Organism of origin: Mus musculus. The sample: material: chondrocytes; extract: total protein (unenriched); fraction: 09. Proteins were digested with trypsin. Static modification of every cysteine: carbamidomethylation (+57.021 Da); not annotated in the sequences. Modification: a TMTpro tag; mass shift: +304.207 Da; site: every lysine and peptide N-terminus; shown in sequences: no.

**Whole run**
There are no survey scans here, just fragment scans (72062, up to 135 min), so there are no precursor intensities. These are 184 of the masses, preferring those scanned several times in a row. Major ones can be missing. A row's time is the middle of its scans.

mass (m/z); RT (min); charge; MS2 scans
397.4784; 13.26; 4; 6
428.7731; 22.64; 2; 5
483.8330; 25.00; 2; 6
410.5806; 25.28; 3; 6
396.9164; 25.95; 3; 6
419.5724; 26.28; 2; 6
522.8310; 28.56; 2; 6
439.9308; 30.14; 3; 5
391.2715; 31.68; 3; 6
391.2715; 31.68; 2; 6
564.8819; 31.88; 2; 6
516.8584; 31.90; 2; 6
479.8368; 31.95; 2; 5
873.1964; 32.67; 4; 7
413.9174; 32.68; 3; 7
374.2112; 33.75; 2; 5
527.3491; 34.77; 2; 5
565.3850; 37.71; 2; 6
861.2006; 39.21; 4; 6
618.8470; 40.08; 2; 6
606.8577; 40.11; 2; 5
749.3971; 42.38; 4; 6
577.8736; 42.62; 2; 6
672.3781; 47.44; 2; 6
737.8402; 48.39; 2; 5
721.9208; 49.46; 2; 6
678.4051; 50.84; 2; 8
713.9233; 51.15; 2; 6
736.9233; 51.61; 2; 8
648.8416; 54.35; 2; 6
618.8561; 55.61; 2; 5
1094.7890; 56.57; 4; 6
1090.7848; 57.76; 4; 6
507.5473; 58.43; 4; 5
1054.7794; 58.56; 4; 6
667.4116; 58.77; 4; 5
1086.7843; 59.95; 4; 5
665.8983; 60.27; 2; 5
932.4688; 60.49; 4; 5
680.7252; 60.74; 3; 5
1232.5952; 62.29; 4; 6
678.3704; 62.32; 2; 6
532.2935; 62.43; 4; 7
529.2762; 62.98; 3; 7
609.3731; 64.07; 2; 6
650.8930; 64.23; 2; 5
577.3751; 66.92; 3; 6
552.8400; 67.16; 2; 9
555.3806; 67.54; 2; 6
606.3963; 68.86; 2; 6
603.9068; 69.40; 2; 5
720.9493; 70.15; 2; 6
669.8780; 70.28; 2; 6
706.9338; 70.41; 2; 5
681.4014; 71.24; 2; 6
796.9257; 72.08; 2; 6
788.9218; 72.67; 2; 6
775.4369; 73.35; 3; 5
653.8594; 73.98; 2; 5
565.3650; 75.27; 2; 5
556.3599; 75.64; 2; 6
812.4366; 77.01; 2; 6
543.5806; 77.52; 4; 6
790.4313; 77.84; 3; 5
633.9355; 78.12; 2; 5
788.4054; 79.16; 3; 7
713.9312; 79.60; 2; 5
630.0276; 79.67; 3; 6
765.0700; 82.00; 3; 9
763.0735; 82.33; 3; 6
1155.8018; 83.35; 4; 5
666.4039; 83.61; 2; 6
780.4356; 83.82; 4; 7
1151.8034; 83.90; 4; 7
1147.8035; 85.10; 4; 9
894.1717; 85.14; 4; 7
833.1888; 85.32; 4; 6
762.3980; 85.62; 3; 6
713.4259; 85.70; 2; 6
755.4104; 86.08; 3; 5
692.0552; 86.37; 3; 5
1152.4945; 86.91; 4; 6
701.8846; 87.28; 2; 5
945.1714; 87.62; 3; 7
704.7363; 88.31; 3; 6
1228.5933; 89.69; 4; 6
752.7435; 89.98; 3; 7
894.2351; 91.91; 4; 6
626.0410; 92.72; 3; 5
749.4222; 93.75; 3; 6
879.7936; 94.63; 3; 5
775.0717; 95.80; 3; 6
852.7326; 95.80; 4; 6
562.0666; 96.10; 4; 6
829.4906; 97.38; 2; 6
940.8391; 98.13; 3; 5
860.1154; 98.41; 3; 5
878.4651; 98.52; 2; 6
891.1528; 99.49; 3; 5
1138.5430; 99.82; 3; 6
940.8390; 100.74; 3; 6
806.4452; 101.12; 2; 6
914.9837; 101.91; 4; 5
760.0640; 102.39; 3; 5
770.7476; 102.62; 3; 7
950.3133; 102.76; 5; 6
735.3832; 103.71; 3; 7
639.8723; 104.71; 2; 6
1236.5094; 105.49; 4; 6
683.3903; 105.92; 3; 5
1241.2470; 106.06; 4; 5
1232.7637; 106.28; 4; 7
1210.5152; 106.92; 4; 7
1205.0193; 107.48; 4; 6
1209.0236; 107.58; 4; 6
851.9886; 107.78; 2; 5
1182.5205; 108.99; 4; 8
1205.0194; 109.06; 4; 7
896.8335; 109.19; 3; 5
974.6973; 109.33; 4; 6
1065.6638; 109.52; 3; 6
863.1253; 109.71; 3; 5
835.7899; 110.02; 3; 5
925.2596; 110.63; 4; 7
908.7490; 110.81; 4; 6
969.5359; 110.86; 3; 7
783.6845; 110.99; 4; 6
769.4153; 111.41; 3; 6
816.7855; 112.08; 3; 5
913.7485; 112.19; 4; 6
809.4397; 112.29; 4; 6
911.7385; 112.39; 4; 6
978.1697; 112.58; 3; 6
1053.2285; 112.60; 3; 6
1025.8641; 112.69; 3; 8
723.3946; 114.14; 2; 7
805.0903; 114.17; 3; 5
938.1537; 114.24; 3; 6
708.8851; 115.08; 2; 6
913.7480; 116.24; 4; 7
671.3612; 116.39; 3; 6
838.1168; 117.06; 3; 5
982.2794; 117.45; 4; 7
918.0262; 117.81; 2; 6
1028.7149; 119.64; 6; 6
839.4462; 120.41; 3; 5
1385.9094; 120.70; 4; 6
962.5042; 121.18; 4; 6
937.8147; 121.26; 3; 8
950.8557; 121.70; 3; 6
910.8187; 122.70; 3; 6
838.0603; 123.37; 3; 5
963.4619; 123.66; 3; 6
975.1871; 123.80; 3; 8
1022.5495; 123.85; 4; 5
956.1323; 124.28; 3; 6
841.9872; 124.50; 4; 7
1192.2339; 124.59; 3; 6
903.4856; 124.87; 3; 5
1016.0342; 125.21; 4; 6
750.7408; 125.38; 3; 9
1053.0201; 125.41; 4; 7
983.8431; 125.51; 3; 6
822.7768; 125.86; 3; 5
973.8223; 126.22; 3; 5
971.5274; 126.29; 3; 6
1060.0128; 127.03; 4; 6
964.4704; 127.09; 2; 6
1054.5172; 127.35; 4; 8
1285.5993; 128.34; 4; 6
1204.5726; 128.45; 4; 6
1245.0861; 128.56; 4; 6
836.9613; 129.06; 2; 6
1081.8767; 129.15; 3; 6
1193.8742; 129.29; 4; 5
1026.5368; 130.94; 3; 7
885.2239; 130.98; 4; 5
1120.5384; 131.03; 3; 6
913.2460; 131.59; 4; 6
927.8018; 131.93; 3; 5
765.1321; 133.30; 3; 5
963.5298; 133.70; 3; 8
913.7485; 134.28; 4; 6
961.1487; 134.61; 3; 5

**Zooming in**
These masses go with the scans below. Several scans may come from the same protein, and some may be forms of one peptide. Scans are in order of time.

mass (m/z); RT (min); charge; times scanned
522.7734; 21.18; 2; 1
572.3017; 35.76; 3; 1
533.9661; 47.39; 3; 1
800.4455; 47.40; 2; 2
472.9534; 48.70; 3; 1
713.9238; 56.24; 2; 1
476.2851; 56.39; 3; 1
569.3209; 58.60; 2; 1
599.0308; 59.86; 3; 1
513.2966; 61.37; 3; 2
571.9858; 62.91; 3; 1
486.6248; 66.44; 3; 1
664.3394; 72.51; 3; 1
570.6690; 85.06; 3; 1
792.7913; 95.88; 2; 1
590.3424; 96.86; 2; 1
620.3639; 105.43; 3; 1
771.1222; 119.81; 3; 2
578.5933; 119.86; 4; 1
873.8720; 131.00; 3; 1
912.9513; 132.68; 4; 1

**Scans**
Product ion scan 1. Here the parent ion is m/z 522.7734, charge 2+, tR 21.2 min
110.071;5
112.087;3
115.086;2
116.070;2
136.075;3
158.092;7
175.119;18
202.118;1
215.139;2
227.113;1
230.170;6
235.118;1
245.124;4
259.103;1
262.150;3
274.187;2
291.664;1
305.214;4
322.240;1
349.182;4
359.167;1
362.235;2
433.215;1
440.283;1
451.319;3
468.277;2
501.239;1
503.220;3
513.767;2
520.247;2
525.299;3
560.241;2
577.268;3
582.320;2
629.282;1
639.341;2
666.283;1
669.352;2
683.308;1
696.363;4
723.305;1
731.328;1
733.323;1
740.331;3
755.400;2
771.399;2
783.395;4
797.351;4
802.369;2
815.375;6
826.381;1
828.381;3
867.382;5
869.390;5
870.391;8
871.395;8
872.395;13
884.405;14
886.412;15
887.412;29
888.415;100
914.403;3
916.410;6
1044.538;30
Candidates:
1) YGSGNSR [99%]
Source protein: Iron-responsive element-binding protein 2 (Ireb2, Q811J3)
Peaks accounted for: 112.087 is imm. R-NH3 | 136.075 is imm. Y | 158.092 is y1-NH3 | 175.119 is y1 | 245.124 is y2-NH3 | 262.150 is y2 | 305.214 is cleaved tag | 359.167 is y3-NH3 | 433.215 is y4 | 440.283 is a1 | 468.277 is b1 | 503.220 is y5-NH3 | 513.767 is p-H2O^2 | 520.247 is y5 | 525.299 is b2 | 560.241 is y6-NH3 | 577.268 is y6 | 669.352 is b4 | 755.400 is a5 | 783.395 is b5 | 1044.538 is p

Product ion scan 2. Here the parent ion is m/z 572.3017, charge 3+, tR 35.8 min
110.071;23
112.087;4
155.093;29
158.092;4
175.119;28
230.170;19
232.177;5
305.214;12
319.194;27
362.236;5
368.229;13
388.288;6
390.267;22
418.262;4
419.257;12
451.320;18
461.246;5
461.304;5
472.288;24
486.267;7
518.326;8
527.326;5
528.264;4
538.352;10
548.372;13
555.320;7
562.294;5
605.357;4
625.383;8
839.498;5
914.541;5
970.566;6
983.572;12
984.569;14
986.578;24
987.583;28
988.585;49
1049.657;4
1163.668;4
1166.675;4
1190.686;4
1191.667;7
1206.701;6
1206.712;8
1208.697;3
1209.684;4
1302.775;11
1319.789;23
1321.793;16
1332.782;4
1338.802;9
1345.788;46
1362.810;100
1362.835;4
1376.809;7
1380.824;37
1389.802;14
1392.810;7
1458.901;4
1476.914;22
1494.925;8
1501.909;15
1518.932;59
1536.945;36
Candidates: no reliable match

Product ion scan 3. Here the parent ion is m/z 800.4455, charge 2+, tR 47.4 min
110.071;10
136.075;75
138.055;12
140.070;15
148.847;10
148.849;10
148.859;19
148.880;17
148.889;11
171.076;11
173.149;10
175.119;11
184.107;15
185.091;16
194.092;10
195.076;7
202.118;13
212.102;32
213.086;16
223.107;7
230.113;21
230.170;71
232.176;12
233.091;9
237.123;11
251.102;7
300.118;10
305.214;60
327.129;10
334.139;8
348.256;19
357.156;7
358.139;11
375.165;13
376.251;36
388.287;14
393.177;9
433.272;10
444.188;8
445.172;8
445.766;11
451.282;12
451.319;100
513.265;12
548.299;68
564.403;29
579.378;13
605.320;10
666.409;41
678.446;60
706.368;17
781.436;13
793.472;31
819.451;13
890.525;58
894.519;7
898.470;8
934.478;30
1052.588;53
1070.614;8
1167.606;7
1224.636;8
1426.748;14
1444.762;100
Candidates:
1) AGN[Deamidated]GTLDSQK [99%]
Source protein: Nuclear factor of activated T-cells 5 (Nfat5, Q9WV30)
Peaks accounted for: 305.214 is cleaved tag | 348.256 is a1 | 376.251 is b1 | 433.272 is b2 | 451.319 is y1 | 548.299 is b3 | 579.378 is y2 | 605.320 is b4 | 666.409 is y3 | 706.368 is b5 | 781.436 is y4 | 819.451 is b6 | 894.519 is y5 | 934.478 is b7 | 1052.588 is y7 | 1167.606 is y8 | 1224.636 is y9

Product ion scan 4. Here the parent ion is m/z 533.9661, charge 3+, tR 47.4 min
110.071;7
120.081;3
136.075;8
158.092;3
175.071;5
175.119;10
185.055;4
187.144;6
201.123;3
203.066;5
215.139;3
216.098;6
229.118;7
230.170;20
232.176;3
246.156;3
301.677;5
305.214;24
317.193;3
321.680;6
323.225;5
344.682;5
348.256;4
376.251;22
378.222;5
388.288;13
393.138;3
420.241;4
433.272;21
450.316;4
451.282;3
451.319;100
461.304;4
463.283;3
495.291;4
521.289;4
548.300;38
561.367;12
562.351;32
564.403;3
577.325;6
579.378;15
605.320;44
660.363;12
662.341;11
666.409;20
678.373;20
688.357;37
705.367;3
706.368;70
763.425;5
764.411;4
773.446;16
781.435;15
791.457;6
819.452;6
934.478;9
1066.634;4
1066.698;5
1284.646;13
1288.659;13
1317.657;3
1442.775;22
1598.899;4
The same neutral mass as scan 3, at another charge and at about the same time. The peaks in common include that scan's b4, b5, b6, b7, y1, y2, y3 and y4.
Candidates:
1) AGN[Deamidated]GTLDSQK [99%]
Source protein: Nuclear factor of activated T-cells 5 (Nfat5, Q9WV30)
Peaks accounted for: 175.071 is int(DS-CO) | 185.055 is int(DS-H2O) | 187.144 is int(TL-CO) | 201.123 is int(LD-CO) | 203.066 is int(DS) | 215.139 is int(TL) | 216.098 is int(SQ) | 229.118 is int(LD) | 305.214 is cleaved tag | 348.256 is a1 | 376.251 is b1 | 433.272 is b2 | 451.319 is y1 | 548.300 is b3 | 561.367 is y2-H2O | 562.351 is y2-NH3 | 577.325 is a4 | 579.378 is y2 | 605.320 is b4 | 666.409 is y3 | 678.373 is a5 | 688.357 is b5-H2O | 706.368 is b5 | 763.425 is y4-H2O | 764.411 is y4-NH3 | 781.435 is y4 | 791.457 is a6 | 819.452 is b6 | 934.478 is b7

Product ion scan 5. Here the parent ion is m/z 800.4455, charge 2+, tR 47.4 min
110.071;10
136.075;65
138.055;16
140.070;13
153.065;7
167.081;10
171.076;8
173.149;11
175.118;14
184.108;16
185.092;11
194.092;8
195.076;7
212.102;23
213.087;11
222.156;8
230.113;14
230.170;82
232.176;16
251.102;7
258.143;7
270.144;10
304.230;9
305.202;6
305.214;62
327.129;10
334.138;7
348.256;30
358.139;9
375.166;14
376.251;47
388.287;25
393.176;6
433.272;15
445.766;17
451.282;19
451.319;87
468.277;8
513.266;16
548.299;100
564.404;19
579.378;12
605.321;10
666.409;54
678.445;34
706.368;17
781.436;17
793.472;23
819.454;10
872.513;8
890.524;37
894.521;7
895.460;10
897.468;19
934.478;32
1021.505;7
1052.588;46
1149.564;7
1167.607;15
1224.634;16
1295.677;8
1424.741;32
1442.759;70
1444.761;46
Same precursor as scan 3 and at about the same time. Recurring here: that scan's y1, y2, y3, y4, y5, y7, y8 and y9.
Candidates:
1) AGN[Deamidated]GTLDSQK [99%]
Source protein: Nuclear factor of activated T-cells 5 (Nfat5, Q9WV30)
Peaks accounted for: 305.214 is cleaved tag | 348.256 is a1 | 376.251 is b1 | 433.272 is b2 | 451.319 is y1 | 548.299 is b3 | 579.378 is y2 | 605.321 is b4 | 666.409 is y3 | 706.368 is b5 | 781.436 is y4 | 819.454 is b6 | 894.521 is y5 | 934.478 is b7 | 1021.505 is b8 | 1052.588 is y7 | 1149.564 is b9 | 1167.607 is y8 | 1224.634 is y9

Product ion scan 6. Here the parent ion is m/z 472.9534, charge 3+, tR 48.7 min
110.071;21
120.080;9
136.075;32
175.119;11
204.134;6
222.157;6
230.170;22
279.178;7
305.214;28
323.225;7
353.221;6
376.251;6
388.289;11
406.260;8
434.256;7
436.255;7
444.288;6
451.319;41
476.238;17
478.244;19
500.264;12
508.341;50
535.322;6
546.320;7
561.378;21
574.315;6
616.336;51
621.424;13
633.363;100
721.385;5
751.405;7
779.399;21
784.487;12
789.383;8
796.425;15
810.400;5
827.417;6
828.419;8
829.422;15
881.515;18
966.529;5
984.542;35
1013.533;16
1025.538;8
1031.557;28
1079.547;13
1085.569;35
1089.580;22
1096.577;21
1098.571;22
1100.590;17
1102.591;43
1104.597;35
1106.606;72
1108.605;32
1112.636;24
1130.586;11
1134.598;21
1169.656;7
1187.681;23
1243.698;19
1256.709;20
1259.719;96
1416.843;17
Candidates:
1) RGDYLGK [99%]
Source protein: CTP synthase 2 (Ctps2, P70303)
Peaks accounted for: 136.075 is imm. Y | 305.214 is cleaved tag | 451.319 is y1 | 508.341 is y2 | 616.336 is b3-NH3 | 621.424 is y3 | 633.363 is b3 | 779.399 is b4-NH3 | 784.487 is y4 | 796.425 is b4 | 966.529 is b6 | 1416.843 is p

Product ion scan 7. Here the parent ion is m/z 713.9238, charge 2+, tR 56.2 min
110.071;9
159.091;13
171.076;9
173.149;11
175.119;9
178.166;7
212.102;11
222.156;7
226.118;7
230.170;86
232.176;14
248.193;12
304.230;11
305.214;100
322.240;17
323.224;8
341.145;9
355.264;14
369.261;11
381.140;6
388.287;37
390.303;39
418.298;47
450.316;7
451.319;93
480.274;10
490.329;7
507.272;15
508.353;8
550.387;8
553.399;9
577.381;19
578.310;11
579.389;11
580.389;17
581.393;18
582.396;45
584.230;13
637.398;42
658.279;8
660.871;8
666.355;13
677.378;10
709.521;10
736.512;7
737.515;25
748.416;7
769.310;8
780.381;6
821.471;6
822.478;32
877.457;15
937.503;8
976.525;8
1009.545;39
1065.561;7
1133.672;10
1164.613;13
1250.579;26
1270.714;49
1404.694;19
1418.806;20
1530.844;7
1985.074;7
Candidates:
1) SDAVAEVK [90%]
Source protein: G protein-coupled receptor associated sorting protein 3 (Gprasp3, Q6PB60)
Peaks accounted for: 305.214 is cleaved tag | 451.319 is y1 | 507.272 is b2 | 550.387 is y2 | 578.310 is b3 | 677.378 is b4 | 748.416 is b5 | 877.457 is b6 | 976.525 is b7

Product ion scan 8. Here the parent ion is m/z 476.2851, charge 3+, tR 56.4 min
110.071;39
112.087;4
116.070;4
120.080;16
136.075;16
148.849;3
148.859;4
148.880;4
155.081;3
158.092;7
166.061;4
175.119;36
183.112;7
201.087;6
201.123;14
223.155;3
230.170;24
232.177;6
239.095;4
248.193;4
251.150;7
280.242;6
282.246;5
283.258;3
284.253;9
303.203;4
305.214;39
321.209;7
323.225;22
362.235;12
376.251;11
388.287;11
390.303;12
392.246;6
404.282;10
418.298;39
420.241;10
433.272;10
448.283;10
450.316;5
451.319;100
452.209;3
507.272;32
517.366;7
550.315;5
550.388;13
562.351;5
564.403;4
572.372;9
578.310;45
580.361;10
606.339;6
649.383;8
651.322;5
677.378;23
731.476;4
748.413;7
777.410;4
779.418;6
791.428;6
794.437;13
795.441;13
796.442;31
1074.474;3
The same neutral mass as scan 7, in a different charge state and at about the same time. The peaks in common include that scan's b2, b3, b4, b5, y1 and y2.
Candidates:
1) SDAVAEVK [99%]
Source protein: G protein-coupled receptor associated sorting protein 3 (Gprasp3, Q6PB60)
Peaks accounted for: 305.214 is cleaved tag | 392.246 is b1 | 451.319 is y1 | 507.272 is b2 | 550.315 is a3 | 550.388 is y2 | 578.310 is b3 | 649.383 is a4 | 677.378 is b4 | 748.413 is b5

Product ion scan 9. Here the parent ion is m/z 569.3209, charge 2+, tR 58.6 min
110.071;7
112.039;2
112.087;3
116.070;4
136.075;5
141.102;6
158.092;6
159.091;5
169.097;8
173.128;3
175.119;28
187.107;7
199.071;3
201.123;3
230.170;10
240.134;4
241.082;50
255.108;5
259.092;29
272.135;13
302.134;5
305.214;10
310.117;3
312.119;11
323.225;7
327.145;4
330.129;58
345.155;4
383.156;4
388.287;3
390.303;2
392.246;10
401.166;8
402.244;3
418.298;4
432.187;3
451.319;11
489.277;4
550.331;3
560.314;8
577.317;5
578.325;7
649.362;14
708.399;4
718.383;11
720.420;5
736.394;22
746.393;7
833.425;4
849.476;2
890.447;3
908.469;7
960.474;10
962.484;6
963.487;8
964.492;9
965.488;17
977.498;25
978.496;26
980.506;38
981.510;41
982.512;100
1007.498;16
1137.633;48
Candidates:
1) SWASINR [99%]
Source protein: Pumilio homolog 3 (Pum3, Q8BKS9)
Peaks accounted for: 112.087 is imm. R-NH3 | 158.092 is y1-NH3 | 159.091 is imm. W | 175.119 is y1 | 272.135 is y2-NH3 | 305.214 is cleaved tag | 392.246 is b1 | 402.244 is y3 | 489.277 is y4 | 550.331 is a2 | 560.314 is y5 | 578.325 is b2 | 649.362 is b3 | 708.399 is a4 | 718.383 is b4-H2O | 736.394 is b4 | 746.393 is y6 | 849.476 is b5 | 1137.633 is p

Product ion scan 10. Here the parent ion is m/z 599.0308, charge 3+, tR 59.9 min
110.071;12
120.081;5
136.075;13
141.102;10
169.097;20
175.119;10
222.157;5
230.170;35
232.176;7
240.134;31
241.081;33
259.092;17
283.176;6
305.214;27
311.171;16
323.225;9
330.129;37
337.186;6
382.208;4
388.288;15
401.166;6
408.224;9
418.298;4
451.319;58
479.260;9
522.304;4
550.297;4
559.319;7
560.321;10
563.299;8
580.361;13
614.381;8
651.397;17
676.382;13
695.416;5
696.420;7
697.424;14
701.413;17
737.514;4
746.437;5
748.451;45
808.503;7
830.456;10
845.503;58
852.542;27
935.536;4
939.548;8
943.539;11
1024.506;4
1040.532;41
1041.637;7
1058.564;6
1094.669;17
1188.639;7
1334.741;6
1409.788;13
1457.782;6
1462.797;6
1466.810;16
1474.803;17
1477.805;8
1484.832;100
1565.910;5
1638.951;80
Candidates:
1) KDIESYK [99%]
Source protein: Golgi SNAP receptor complex member 1 (Gosr1, O88630)
Peaks accounted for: 136.075 is imm. Y | 305.214 is cleaved tag | 451.319 is y1 | 614.381 is y2 | 701.413 is y3 | 737.514 is b1 | 830.456 is y4 | 852.542 is b2 | 943.539 is y5 | 1058.564 is y6 | 1094.669 is b4

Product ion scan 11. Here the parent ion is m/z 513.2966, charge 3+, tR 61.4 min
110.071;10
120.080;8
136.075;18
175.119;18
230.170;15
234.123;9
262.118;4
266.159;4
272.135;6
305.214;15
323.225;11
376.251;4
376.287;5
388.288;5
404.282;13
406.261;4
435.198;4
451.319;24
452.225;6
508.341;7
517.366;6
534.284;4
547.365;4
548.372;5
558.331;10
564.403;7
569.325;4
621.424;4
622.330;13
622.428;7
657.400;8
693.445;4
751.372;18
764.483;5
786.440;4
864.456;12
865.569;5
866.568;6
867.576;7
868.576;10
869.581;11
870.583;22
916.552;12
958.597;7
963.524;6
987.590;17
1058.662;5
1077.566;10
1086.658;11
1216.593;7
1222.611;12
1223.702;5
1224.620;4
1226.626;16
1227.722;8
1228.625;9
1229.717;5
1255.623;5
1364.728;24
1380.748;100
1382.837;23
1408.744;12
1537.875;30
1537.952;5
Candidates:
1) RNVIEAVYNR [99%]
Source protein: Protein phosphatase 1A (Ppm1a, P49443)
Peaks accounted for: 136.075 is imm. Y | 175.119 is y1 | 272.135 is y2-NH3 | 305.214 is cleaved tag | 435.198 is y3-NH3 | 452.225 is y3 | 547.365 is a2 | 558.331 is b2-NH3 | 622.330 is y5 | 657.400 is b3-NH3 | 751.372 is y6 | 864.456 is y7 | 916.552 is b5 | 963.524 is y8 | 987.590 is b6 | 1058.662 is a7 | 1077.566 is y9 | 1086.658 is b7 | 1537.875 is p

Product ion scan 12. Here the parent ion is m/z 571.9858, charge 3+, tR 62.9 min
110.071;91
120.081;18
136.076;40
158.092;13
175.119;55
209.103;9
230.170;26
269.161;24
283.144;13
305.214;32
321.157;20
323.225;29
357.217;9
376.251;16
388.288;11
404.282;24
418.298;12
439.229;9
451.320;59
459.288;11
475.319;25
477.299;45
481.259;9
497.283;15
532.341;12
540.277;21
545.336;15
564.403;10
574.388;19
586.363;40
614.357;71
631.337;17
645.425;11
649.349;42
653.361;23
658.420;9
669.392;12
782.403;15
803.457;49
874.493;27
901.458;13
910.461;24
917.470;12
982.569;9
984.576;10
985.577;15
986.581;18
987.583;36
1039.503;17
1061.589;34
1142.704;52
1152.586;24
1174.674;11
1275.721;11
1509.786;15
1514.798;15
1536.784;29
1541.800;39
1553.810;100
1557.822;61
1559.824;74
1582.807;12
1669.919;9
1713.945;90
Candidates:
1) TRLEQEITTYR [75%]
Peaks accounted for: 136.076 is imm. Y | 158.092 is y1-NH3 | 175.119 is y1 | 305.214 is cleaved tag | 321.157 is y2-NH3 | 439.229 is y3 | 540.277 is y4 | 545.336 is b2-NH3 | 653.361 is y5 | 658.420 is b3-NH3 | 782.403 is y6 | 910.461 is y7 | 1039.503 is y8 | 1061.589 is b6 | 1152.586 is y9 | 1174.674 is b7 | 1275.721 is b8 | 1713.945 is p

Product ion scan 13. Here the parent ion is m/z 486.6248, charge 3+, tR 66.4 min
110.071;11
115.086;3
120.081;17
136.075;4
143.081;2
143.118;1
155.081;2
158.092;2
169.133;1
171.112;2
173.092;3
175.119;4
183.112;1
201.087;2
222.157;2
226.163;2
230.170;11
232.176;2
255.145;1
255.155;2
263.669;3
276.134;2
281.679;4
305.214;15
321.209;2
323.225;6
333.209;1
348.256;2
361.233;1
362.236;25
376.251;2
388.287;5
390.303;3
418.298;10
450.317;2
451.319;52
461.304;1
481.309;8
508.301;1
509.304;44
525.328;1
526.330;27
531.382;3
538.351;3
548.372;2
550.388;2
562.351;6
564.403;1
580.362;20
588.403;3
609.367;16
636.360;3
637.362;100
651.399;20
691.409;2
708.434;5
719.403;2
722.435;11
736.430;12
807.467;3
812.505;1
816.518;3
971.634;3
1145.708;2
Candidates:
1) GFQVAAEK [99%]
Source protein: Iron-responsive element-binding protein 2 (Ireb2, Q811J3)
Peaks accounted for: 115.086 is int(AA-CO) | 120.081 is imm. F | 143.081 is int(AA) | 143.118 is int(VA-CO) | 171.112 is int(VA) | 173.092 is int(AE-CO) | 201.087 is int(AE) | 226.163 is y1^2 | 276.134 is int(FQ) | 281.679 is y2-H2O^2 | 305.214 is cleaved tag | 362.236 is b1 | 451.319 is y1 | 481.309 is a2 | 509.304 is b2 | 562.351 is y2-H2O | 580.362 is y2 | 609.367 is a3 | 637.362 is b3 | 651.399 is y3 | 708.434 is a4 | 719.403 is b4-NH3 | 722.435 is y4 | 736.430 is b4 | 807.467 is b5

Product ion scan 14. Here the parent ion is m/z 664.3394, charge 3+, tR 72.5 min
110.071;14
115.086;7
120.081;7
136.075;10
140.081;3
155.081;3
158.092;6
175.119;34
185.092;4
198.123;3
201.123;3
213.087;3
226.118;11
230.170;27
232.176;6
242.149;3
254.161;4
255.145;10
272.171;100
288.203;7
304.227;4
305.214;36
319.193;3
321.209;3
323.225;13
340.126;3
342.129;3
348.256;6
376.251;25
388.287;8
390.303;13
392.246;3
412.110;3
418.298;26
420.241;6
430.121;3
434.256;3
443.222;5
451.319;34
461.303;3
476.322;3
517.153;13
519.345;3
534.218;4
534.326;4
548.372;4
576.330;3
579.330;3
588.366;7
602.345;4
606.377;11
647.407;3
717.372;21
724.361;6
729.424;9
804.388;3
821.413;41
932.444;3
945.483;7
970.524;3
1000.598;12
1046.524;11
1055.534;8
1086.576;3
Candidates:
1) APEDIDPQPGSYEIR [99%]
Source protein: Heme-binding protein 2 (Hebp2, Q9WU63)
Peaks accounted for: 136.075 is imm. Y | 158.092 is y1-NH3 | 175.119 is y1 | 288.203 is y2 | 305.214 is cleaved tag | 342.129 is int(PED) | 348.256 is a1 | 376.251 is b1 | 534.218 is int(PGSYE) | 602.345 is b3 | 717.372 is b4 | 724.361 is y6 | 804.388 is y7-NH3 | 821.413 is y7 | 932.444 is y8-NH3 | 945.483 is b6 | 1046.524 is y9

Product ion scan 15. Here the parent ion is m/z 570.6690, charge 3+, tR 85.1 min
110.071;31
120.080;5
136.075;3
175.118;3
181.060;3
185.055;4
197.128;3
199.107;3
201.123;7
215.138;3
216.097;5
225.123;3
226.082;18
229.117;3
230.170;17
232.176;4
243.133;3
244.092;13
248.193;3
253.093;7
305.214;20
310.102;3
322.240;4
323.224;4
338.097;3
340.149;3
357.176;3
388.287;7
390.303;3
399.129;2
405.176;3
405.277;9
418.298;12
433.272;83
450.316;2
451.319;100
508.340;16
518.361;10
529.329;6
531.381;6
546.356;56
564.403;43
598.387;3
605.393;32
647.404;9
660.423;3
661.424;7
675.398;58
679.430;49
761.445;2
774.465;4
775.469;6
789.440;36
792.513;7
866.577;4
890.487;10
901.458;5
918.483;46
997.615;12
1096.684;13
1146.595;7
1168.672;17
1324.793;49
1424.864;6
Candidates:
1) QLENELDLK [99%]
Source protein: Golgi SNAP receptor complex member 1 (Gosr1, O88630)
Peaks accounted for: 201.123 is int(LD-CO) | 215.138 is int(LE-CO) | 216.097 is int(EN-CO) | 225.123 is int(LE-H2O) | 226.082 is int(EN-H2O) | 229.117 is int(LD) | 243.133 is int(LE) | 244.092 is int(EN) | 305.214 is cleaved tag | 357.176 is int(LEN) | 405.277 is a1 | 433.272 is b1 | 451.319 is y1 | 518.361 is a2 | 529.329 is b2-NH3 | 546.356 is b2 | 564.403 is y2 | 647.404 is a3 | 661.424 is y3-H2O | 675.398 is b3 | 679.430 is y3 | 761.445 is a4 | 789.440 is b4 | 792.513 is y4 | 890.487 is a5 | 901.458 is b5-NH3 | 918.483 is b5 | 1146.595 is b7

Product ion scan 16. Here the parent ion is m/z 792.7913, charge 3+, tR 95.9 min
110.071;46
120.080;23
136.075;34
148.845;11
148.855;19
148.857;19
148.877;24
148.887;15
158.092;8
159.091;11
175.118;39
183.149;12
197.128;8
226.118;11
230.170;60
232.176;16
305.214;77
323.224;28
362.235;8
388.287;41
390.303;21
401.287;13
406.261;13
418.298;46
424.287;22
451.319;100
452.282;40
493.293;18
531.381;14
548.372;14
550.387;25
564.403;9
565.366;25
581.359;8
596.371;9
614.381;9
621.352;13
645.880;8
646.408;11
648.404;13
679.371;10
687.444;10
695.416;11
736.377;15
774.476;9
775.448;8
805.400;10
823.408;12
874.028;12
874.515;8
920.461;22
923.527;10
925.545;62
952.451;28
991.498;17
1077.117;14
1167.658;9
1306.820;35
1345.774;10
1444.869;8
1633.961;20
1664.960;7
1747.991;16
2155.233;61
Candidates:
1) FLM[Oxidation]YGSKPQVAEIIR [99%]
Source protein: Pumilio homolog 3 (Pum3, Q8BKS9)
Peaks accounted for: 120.080 is imm. F | 136.075 is imm. Y | 158.092 is y1-NH3 | 175.118 is y1 | 305.214 is cleaved tag | 401.287 is y3 | 424.287 is a1 | 452.282 is b1 | 565.366 is b2 | 648.404 is b3-CH4SO | 925.545 is y8 | 1444.869 is y10 | 1664.960 is y12 | 1747.991 is y13-CH4SO

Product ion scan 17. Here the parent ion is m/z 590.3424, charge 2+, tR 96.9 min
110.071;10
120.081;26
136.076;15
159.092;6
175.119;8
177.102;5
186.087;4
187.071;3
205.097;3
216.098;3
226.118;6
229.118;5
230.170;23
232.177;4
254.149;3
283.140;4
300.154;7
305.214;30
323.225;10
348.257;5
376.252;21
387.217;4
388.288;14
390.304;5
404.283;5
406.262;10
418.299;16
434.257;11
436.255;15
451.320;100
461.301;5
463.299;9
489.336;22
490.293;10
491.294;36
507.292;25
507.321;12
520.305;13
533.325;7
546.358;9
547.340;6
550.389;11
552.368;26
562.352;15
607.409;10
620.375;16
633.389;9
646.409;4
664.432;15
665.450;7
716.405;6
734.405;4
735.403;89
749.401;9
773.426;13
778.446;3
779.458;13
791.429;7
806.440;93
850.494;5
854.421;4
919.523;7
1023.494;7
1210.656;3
Candidates: no confident match

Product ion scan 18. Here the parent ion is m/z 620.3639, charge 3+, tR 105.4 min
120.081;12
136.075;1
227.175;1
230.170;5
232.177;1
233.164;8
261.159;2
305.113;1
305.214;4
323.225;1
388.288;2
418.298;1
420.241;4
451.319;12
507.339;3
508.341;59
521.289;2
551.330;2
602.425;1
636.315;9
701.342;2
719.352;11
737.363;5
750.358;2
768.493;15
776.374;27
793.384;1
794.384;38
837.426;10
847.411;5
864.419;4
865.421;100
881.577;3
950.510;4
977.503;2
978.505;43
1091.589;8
Candidates:
1) DTDTGALLFIGK [99%]
Source protein: Pigment epithelium-derived factor (SERPINF1, Q95121, Bos taurus), a common contaminant
Peaks accounted for: 120.081 is imm. F | 227.175 is int(LL) | 233.164 is int(LF-CO) | 261.159 is int(LF) | 305.214 is cleaved tag | 420.241 is b1 | 451.319 is y1 | 508.341 is y2 | 521.289 is b2 | 636.315 is b3 | 719.352 is b4-H2O | 737.363 is b4 | 768.493 is y4 | 776.374 is b5-H2O | 794.384 is b5 | 837.426 is a6 | 847.411 is b6-H2O | 865.421 is b6 | 881.577 is y5 | 950.510 is a7 | 978.505 is b7 | 1091.589 is b8

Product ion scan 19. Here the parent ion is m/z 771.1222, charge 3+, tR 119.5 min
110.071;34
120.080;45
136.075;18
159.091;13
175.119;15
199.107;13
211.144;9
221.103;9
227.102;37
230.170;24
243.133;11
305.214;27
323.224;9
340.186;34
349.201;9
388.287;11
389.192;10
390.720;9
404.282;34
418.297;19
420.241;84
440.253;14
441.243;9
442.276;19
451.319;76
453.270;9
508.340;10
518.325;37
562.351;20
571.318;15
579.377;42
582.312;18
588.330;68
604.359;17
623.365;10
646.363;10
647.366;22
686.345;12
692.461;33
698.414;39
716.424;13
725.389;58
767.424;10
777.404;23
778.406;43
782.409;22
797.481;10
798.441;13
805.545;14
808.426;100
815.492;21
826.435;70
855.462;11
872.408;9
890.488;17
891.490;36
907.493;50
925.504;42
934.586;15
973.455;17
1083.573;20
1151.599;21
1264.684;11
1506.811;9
Candidates:
1) DPAHTVPELIELLQK [99%]
Source protein: Pumilio homolog 3 (Pum3, Q8BKS9)
Peaks accounted for: 110.071 is imm. H | 199.107 is int(PE-CO) | 227.102 is int(PE) | 243.133 is int(EL) | 305.214 is cleaved tag | 340.186 is int(PEL) | 420.241 is b1 | 451.319 is y1 | 453.270 is int(PELI) | 562.351 is y2-NH3 | 579.377 is y2 | 582.312 is int(PELIE) | 588.330 is b3 | 692.461 is y3 | 725.389 is b4 | 798.441 is a5 | 805.545 is y4 | 808.426 is b5-H2O | 826.435 is b5 | 907.493 is b6-H2O | 925.504 is b6 | 934.586 is y5 | 1151.599 is b8 | 1264.684 is b9 | 1506.811 is b11
Probably mixed in: VNPTVFFDITADDEPLGR, 3+, precursor 770.74. Ions: 175.119 is y1 | 442.276 is y4 | 518.325 is b2 | 571.318 is y5 | 686.345 is y6 | 716.424 is b4 | 815.492 is b5 | 872.408 is y8 | 973.455 is y9

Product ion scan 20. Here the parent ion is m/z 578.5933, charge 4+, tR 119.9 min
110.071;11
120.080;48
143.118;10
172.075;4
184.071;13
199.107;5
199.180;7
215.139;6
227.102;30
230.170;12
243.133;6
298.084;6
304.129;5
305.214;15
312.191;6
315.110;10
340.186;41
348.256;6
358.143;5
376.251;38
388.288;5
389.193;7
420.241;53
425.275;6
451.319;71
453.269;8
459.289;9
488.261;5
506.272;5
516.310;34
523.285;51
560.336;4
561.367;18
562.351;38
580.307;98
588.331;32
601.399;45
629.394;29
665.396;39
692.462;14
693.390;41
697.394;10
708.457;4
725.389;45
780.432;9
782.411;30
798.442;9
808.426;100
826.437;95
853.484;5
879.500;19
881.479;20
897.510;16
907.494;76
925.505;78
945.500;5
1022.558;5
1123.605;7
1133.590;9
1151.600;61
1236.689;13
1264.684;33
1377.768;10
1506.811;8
Same neutral mass as scan 19, at another charge and at about the same time. The peaks in common include scan 19's b4, b5, b6, b8, b9, b11, y1 and y3.
Candidates:
1) DPAHTVPELIELLQK [99%]
Source protein: Pumilio homolog 3 (Pum3, Q8BKS9)
Peaks accounted for: 110.071 is imm. H | 199.107 is int(PE-CO) | 215.139 is int(EL-CO) | 227.102 is int(PE) | 243.133 is int(EL) | 305.214 is cleaved tag | 340.186 is int(PEL) | 420.241 is b1 | 451.319 is y1 | 453.269 is int(PELI) | 459.289 is y5-NH3^2 | 506.272 is int(PAHTV) | 560.336 is a3 | 561.367 is y2-H2O | 562.351 is y2-NH3 | 588.331 is b3 | 692.462 is y3 | 697.394 is a4 | 725.389 is b4 | 798.442 is a5 | 808.426 is b5-H2O | 826.437 is b5 | 897.510 is a6 | 907.494 is b6-H2O | 925.505 is b6 | 1022.558 is b7 | 1123.605 is a8 | 1133.590 is b8-H2O | 1151.600 is b8 | 1236.689 is a9 | 1264.684 is b9 | 1377.768 is b10 | 1506.811 is b11

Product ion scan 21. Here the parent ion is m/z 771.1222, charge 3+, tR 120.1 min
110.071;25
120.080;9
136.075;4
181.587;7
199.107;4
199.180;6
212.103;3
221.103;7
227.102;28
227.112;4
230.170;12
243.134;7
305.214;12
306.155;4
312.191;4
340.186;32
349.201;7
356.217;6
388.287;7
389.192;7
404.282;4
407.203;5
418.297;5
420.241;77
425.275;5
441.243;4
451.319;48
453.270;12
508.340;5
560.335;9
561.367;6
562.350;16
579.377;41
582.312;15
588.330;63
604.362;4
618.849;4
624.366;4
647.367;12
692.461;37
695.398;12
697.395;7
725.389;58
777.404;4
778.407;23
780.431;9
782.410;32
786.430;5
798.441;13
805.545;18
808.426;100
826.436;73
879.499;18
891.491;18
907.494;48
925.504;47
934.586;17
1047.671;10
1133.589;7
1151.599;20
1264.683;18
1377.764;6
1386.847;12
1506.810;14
Same precursor as scan 19. The peaks in common include scan 19's b8, b9, b11, y1, y2, y3, y4 and y5.
Candidates:
1) DPAHTVPELIELLQK [99%]
Source protein: Pumilio homolog 3 (Pum3, Q8BKS9)
Peaks accounted for: 110.071 is imm. H | 199.107 is int(PE-CO) | 227.102 is int(PE) | 243.134 is int(EL) | 305.214 is cleaved tag | 306.155 is int(PAH) | 340.186 is int(PEL) | 356.217 is int(ELI) | 407.203 is int(PAHT) | 420.241 is b1 | 451.319 is y1 | 453.270 is int(PELI) | 560.335 is a3 | 561.367 is y2-H2O | 562.350 is y2-NH3 | 579.377 is y2 | 582.312 is int(PELIE) | 588.330 is b3 | 692.461 is y3 | 695.398 is int(PELIEL) | 697.395 is a4 | 725.389 is b4 | 798.441 is a5 | 805.545 is y4 | 808.426 is b5-H2O | 826.436 is b5 | 907.494 is b6-H2O | 925.504 is b6 | 934.586 is y5 | 1047.671 is y6 | 1133.589 is b8-H2O | 1151.599 is b8 | 1264.683 is b9 | 1377.764 is b10 | 1386.847 is y9 | 1506.810 is b11

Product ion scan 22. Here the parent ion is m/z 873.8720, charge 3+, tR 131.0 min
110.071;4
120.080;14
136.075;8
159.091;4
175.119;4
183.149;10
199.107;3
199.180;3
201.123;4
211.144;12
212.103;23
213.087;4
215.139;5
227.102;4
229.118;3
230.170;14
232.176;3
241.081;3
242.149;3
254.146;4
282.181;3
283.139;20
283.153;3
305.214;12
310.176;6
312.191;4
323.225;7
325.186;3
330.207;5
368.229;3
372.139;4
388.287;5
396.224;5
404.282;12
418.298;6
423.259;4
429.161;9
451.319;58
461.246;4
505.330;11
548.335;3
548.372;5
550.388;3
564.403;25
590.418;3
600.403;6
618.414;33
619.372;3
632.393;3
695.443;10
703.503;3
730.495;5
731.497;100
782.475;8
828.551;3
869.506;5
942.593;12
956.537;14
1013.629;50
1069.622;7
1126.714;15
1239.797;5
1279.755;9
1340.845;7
Candidates:
1) VTILPNALITPLISSSMIK [99%]
Source protein: Nuclear factor of activated T-cells 5 (Nfat5, Q9WV30)
Peaks accounted for: 183.149 is int(LP-CO) | 199.107 is int(TP) | 201.123 is int(IS) | 211.144 is int(LP) | 212.103 is int(PN) | 215.139 is int(TI) | 283.139 is int(PNA) | 305.214 is cleaved tag | 312.191 is int(ITP) | 325.186 is int(LPN) | 396.224 is int(LPNA) | 404.282 is b1 | 451.319 is y1 | 505.330 is b2 | 564.403 is y2 | 590.418 is a3 | 600.403 is b3-H2O | 618.414 is b3 | 695.443 is y3 | 703.503 is a4 | 731.497 is b4 | 782.475 is y4 | 828.551 is b5 | 869.506 is y5 | 942.593 is b6 | 956.537 is y6 | 1013.629 is b7 | 1069.622 is y7 | 1126.714 is b8 | 1239.797 is b9 | 1279.755 is y9 | 1340.845 is b10

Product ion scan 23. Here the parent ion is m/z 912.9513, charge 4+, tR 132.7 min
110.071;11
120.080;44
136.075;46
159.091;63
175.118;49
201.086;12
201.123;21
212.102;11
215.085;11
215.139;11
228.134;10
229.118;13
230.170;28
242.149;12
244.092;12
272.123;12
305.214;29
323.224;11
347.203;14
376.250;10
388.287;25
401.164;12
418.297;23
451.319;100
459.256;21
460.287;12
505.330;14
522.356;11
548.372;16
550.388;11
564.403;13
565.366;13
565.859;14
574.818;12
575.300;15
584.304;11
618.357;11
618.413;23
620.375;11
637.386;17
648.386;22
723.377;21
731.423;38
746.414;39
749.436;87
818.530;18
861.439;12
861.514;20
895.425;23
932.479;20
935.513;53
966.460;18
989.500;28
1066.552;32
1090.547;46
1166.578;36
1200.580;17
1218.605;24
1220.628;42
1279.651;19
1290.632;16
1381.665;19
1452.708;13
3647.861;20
Candidates:
1) LETTWMTAVGLSEMAAEAAYQTGADQASITAR [99%]
Source protein: Diablo IAP-binding mitochondrial protein (Diablo, Q9JIQ3)
Peaks accounted for: 136.075 is imm. Y | 159.091 is imm. W | 175.118 is y1 | 201.086 is int(AE) | 201.123 is int(LS) | 215.139 is int(IT) | 228.134 is int(AVG) | 244.092 is int(DQ) | 272.123 is int(AAE) | 305.214 is cleaved tag | 347.203 is y3 | 418.297 is b1 | 460.287 is y4 | 618.357 is y6 | 648.386 is b3 | 731.423 is b4-H2O | 746.414 is y7 | 749.436 is b4 | 861.439 is y8 | 932.479 is y9 | 935.513 is b5 | 989.500 is y10 | 1066.552 is b6 | 1090.547 is y11 | 1218.605 is y12 | 1220.628 is b8-H2O | 1381.665 is y13 | 1452.708 is y14

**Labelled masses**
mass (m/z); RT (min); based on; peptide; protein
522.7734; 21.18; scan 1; YGSGNSR; Ireb2
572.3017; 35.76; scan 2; unlabelled; -
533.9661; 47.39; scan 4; AGN[Deamidated]GTLDSQK; Nfat5
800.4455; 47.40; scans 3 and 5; AGN[Deamidated]GTLDSQK; Nfat5
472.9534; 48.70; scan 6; RGDYLGK; Ctps2
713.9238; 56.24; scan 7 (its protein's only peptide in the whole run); SDAVAEVK; Gprasp3 (rests on one peptide)
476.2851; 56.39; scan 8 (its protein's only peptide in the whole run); SDAVAEVK; Gprasp3 (rests on one peptide)
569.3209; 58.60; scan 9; SWASINR; Pum3
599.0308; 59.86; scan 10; KDIESYK; Gosr1
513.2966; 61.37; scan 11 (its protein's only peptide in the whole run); RNVIEAVYNR; Ppm1a (rests on one peptide)
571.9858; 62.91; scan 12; TRLEQEITTYR (uncertain); -
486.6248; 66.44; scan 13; GFQVAAEK; Ireb2
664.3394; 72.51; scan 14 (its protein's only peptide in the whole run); APEDIDPQPGSYEIR; Hebp2 (rests on one peptide)
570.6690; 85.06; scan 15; QLENELDLK; Gosr1
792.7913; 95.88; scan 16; FLM[Oxidation]YGSKPQVAEIIR; Pum3
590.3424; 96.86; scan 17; unlabelled; -
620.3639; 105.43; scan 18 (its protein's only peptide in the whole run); DTDTGALLFIGK; SERPINF1 of Bos taurus, a contaminant (rests on one peptide)
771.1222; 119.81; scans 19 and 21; DPAHTVPELIELLQK; Pum3
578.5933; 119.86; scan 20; DPAHTVPELIELLQK; Pum3
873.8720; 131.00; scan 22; VTILPNALITPLISSSMIK; Nfat5
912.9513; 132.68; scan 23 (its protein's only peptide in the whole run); LETTWMTAVGLSEMAAEAAYQTGADQASITAR; Diablo (rests on one peptide)

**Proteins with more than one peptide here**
- Scans 1 and 13: 2 peptides of Iron-responsive element-binding protein 2 (Ireb2, Q811J3). These scans cover residues 476-483 and 849-855 of its 963 residues.
- Scans 3, 4, 5 and 22: 2 peptides of Nuclear factor of activated T-cells 5 (Nfat5, Q9WV30). These scans cover residues 250-259 and 584-602 of its 1534 residues.
- Scans 9, 16, 19, 20 and 21: 3 peptides of Pumilio homolog 3 (Pum3, Q8BKS9). These scans cover residues 221-235, 449-463 and 591-597 of its 647 residues.
- Scans 10 and 15: 2 peptides of Golgi SNAP receptor complex member 1 (Gosr1, O88630). These scans cover residues 18-26 and 144-150 of its 250 residues.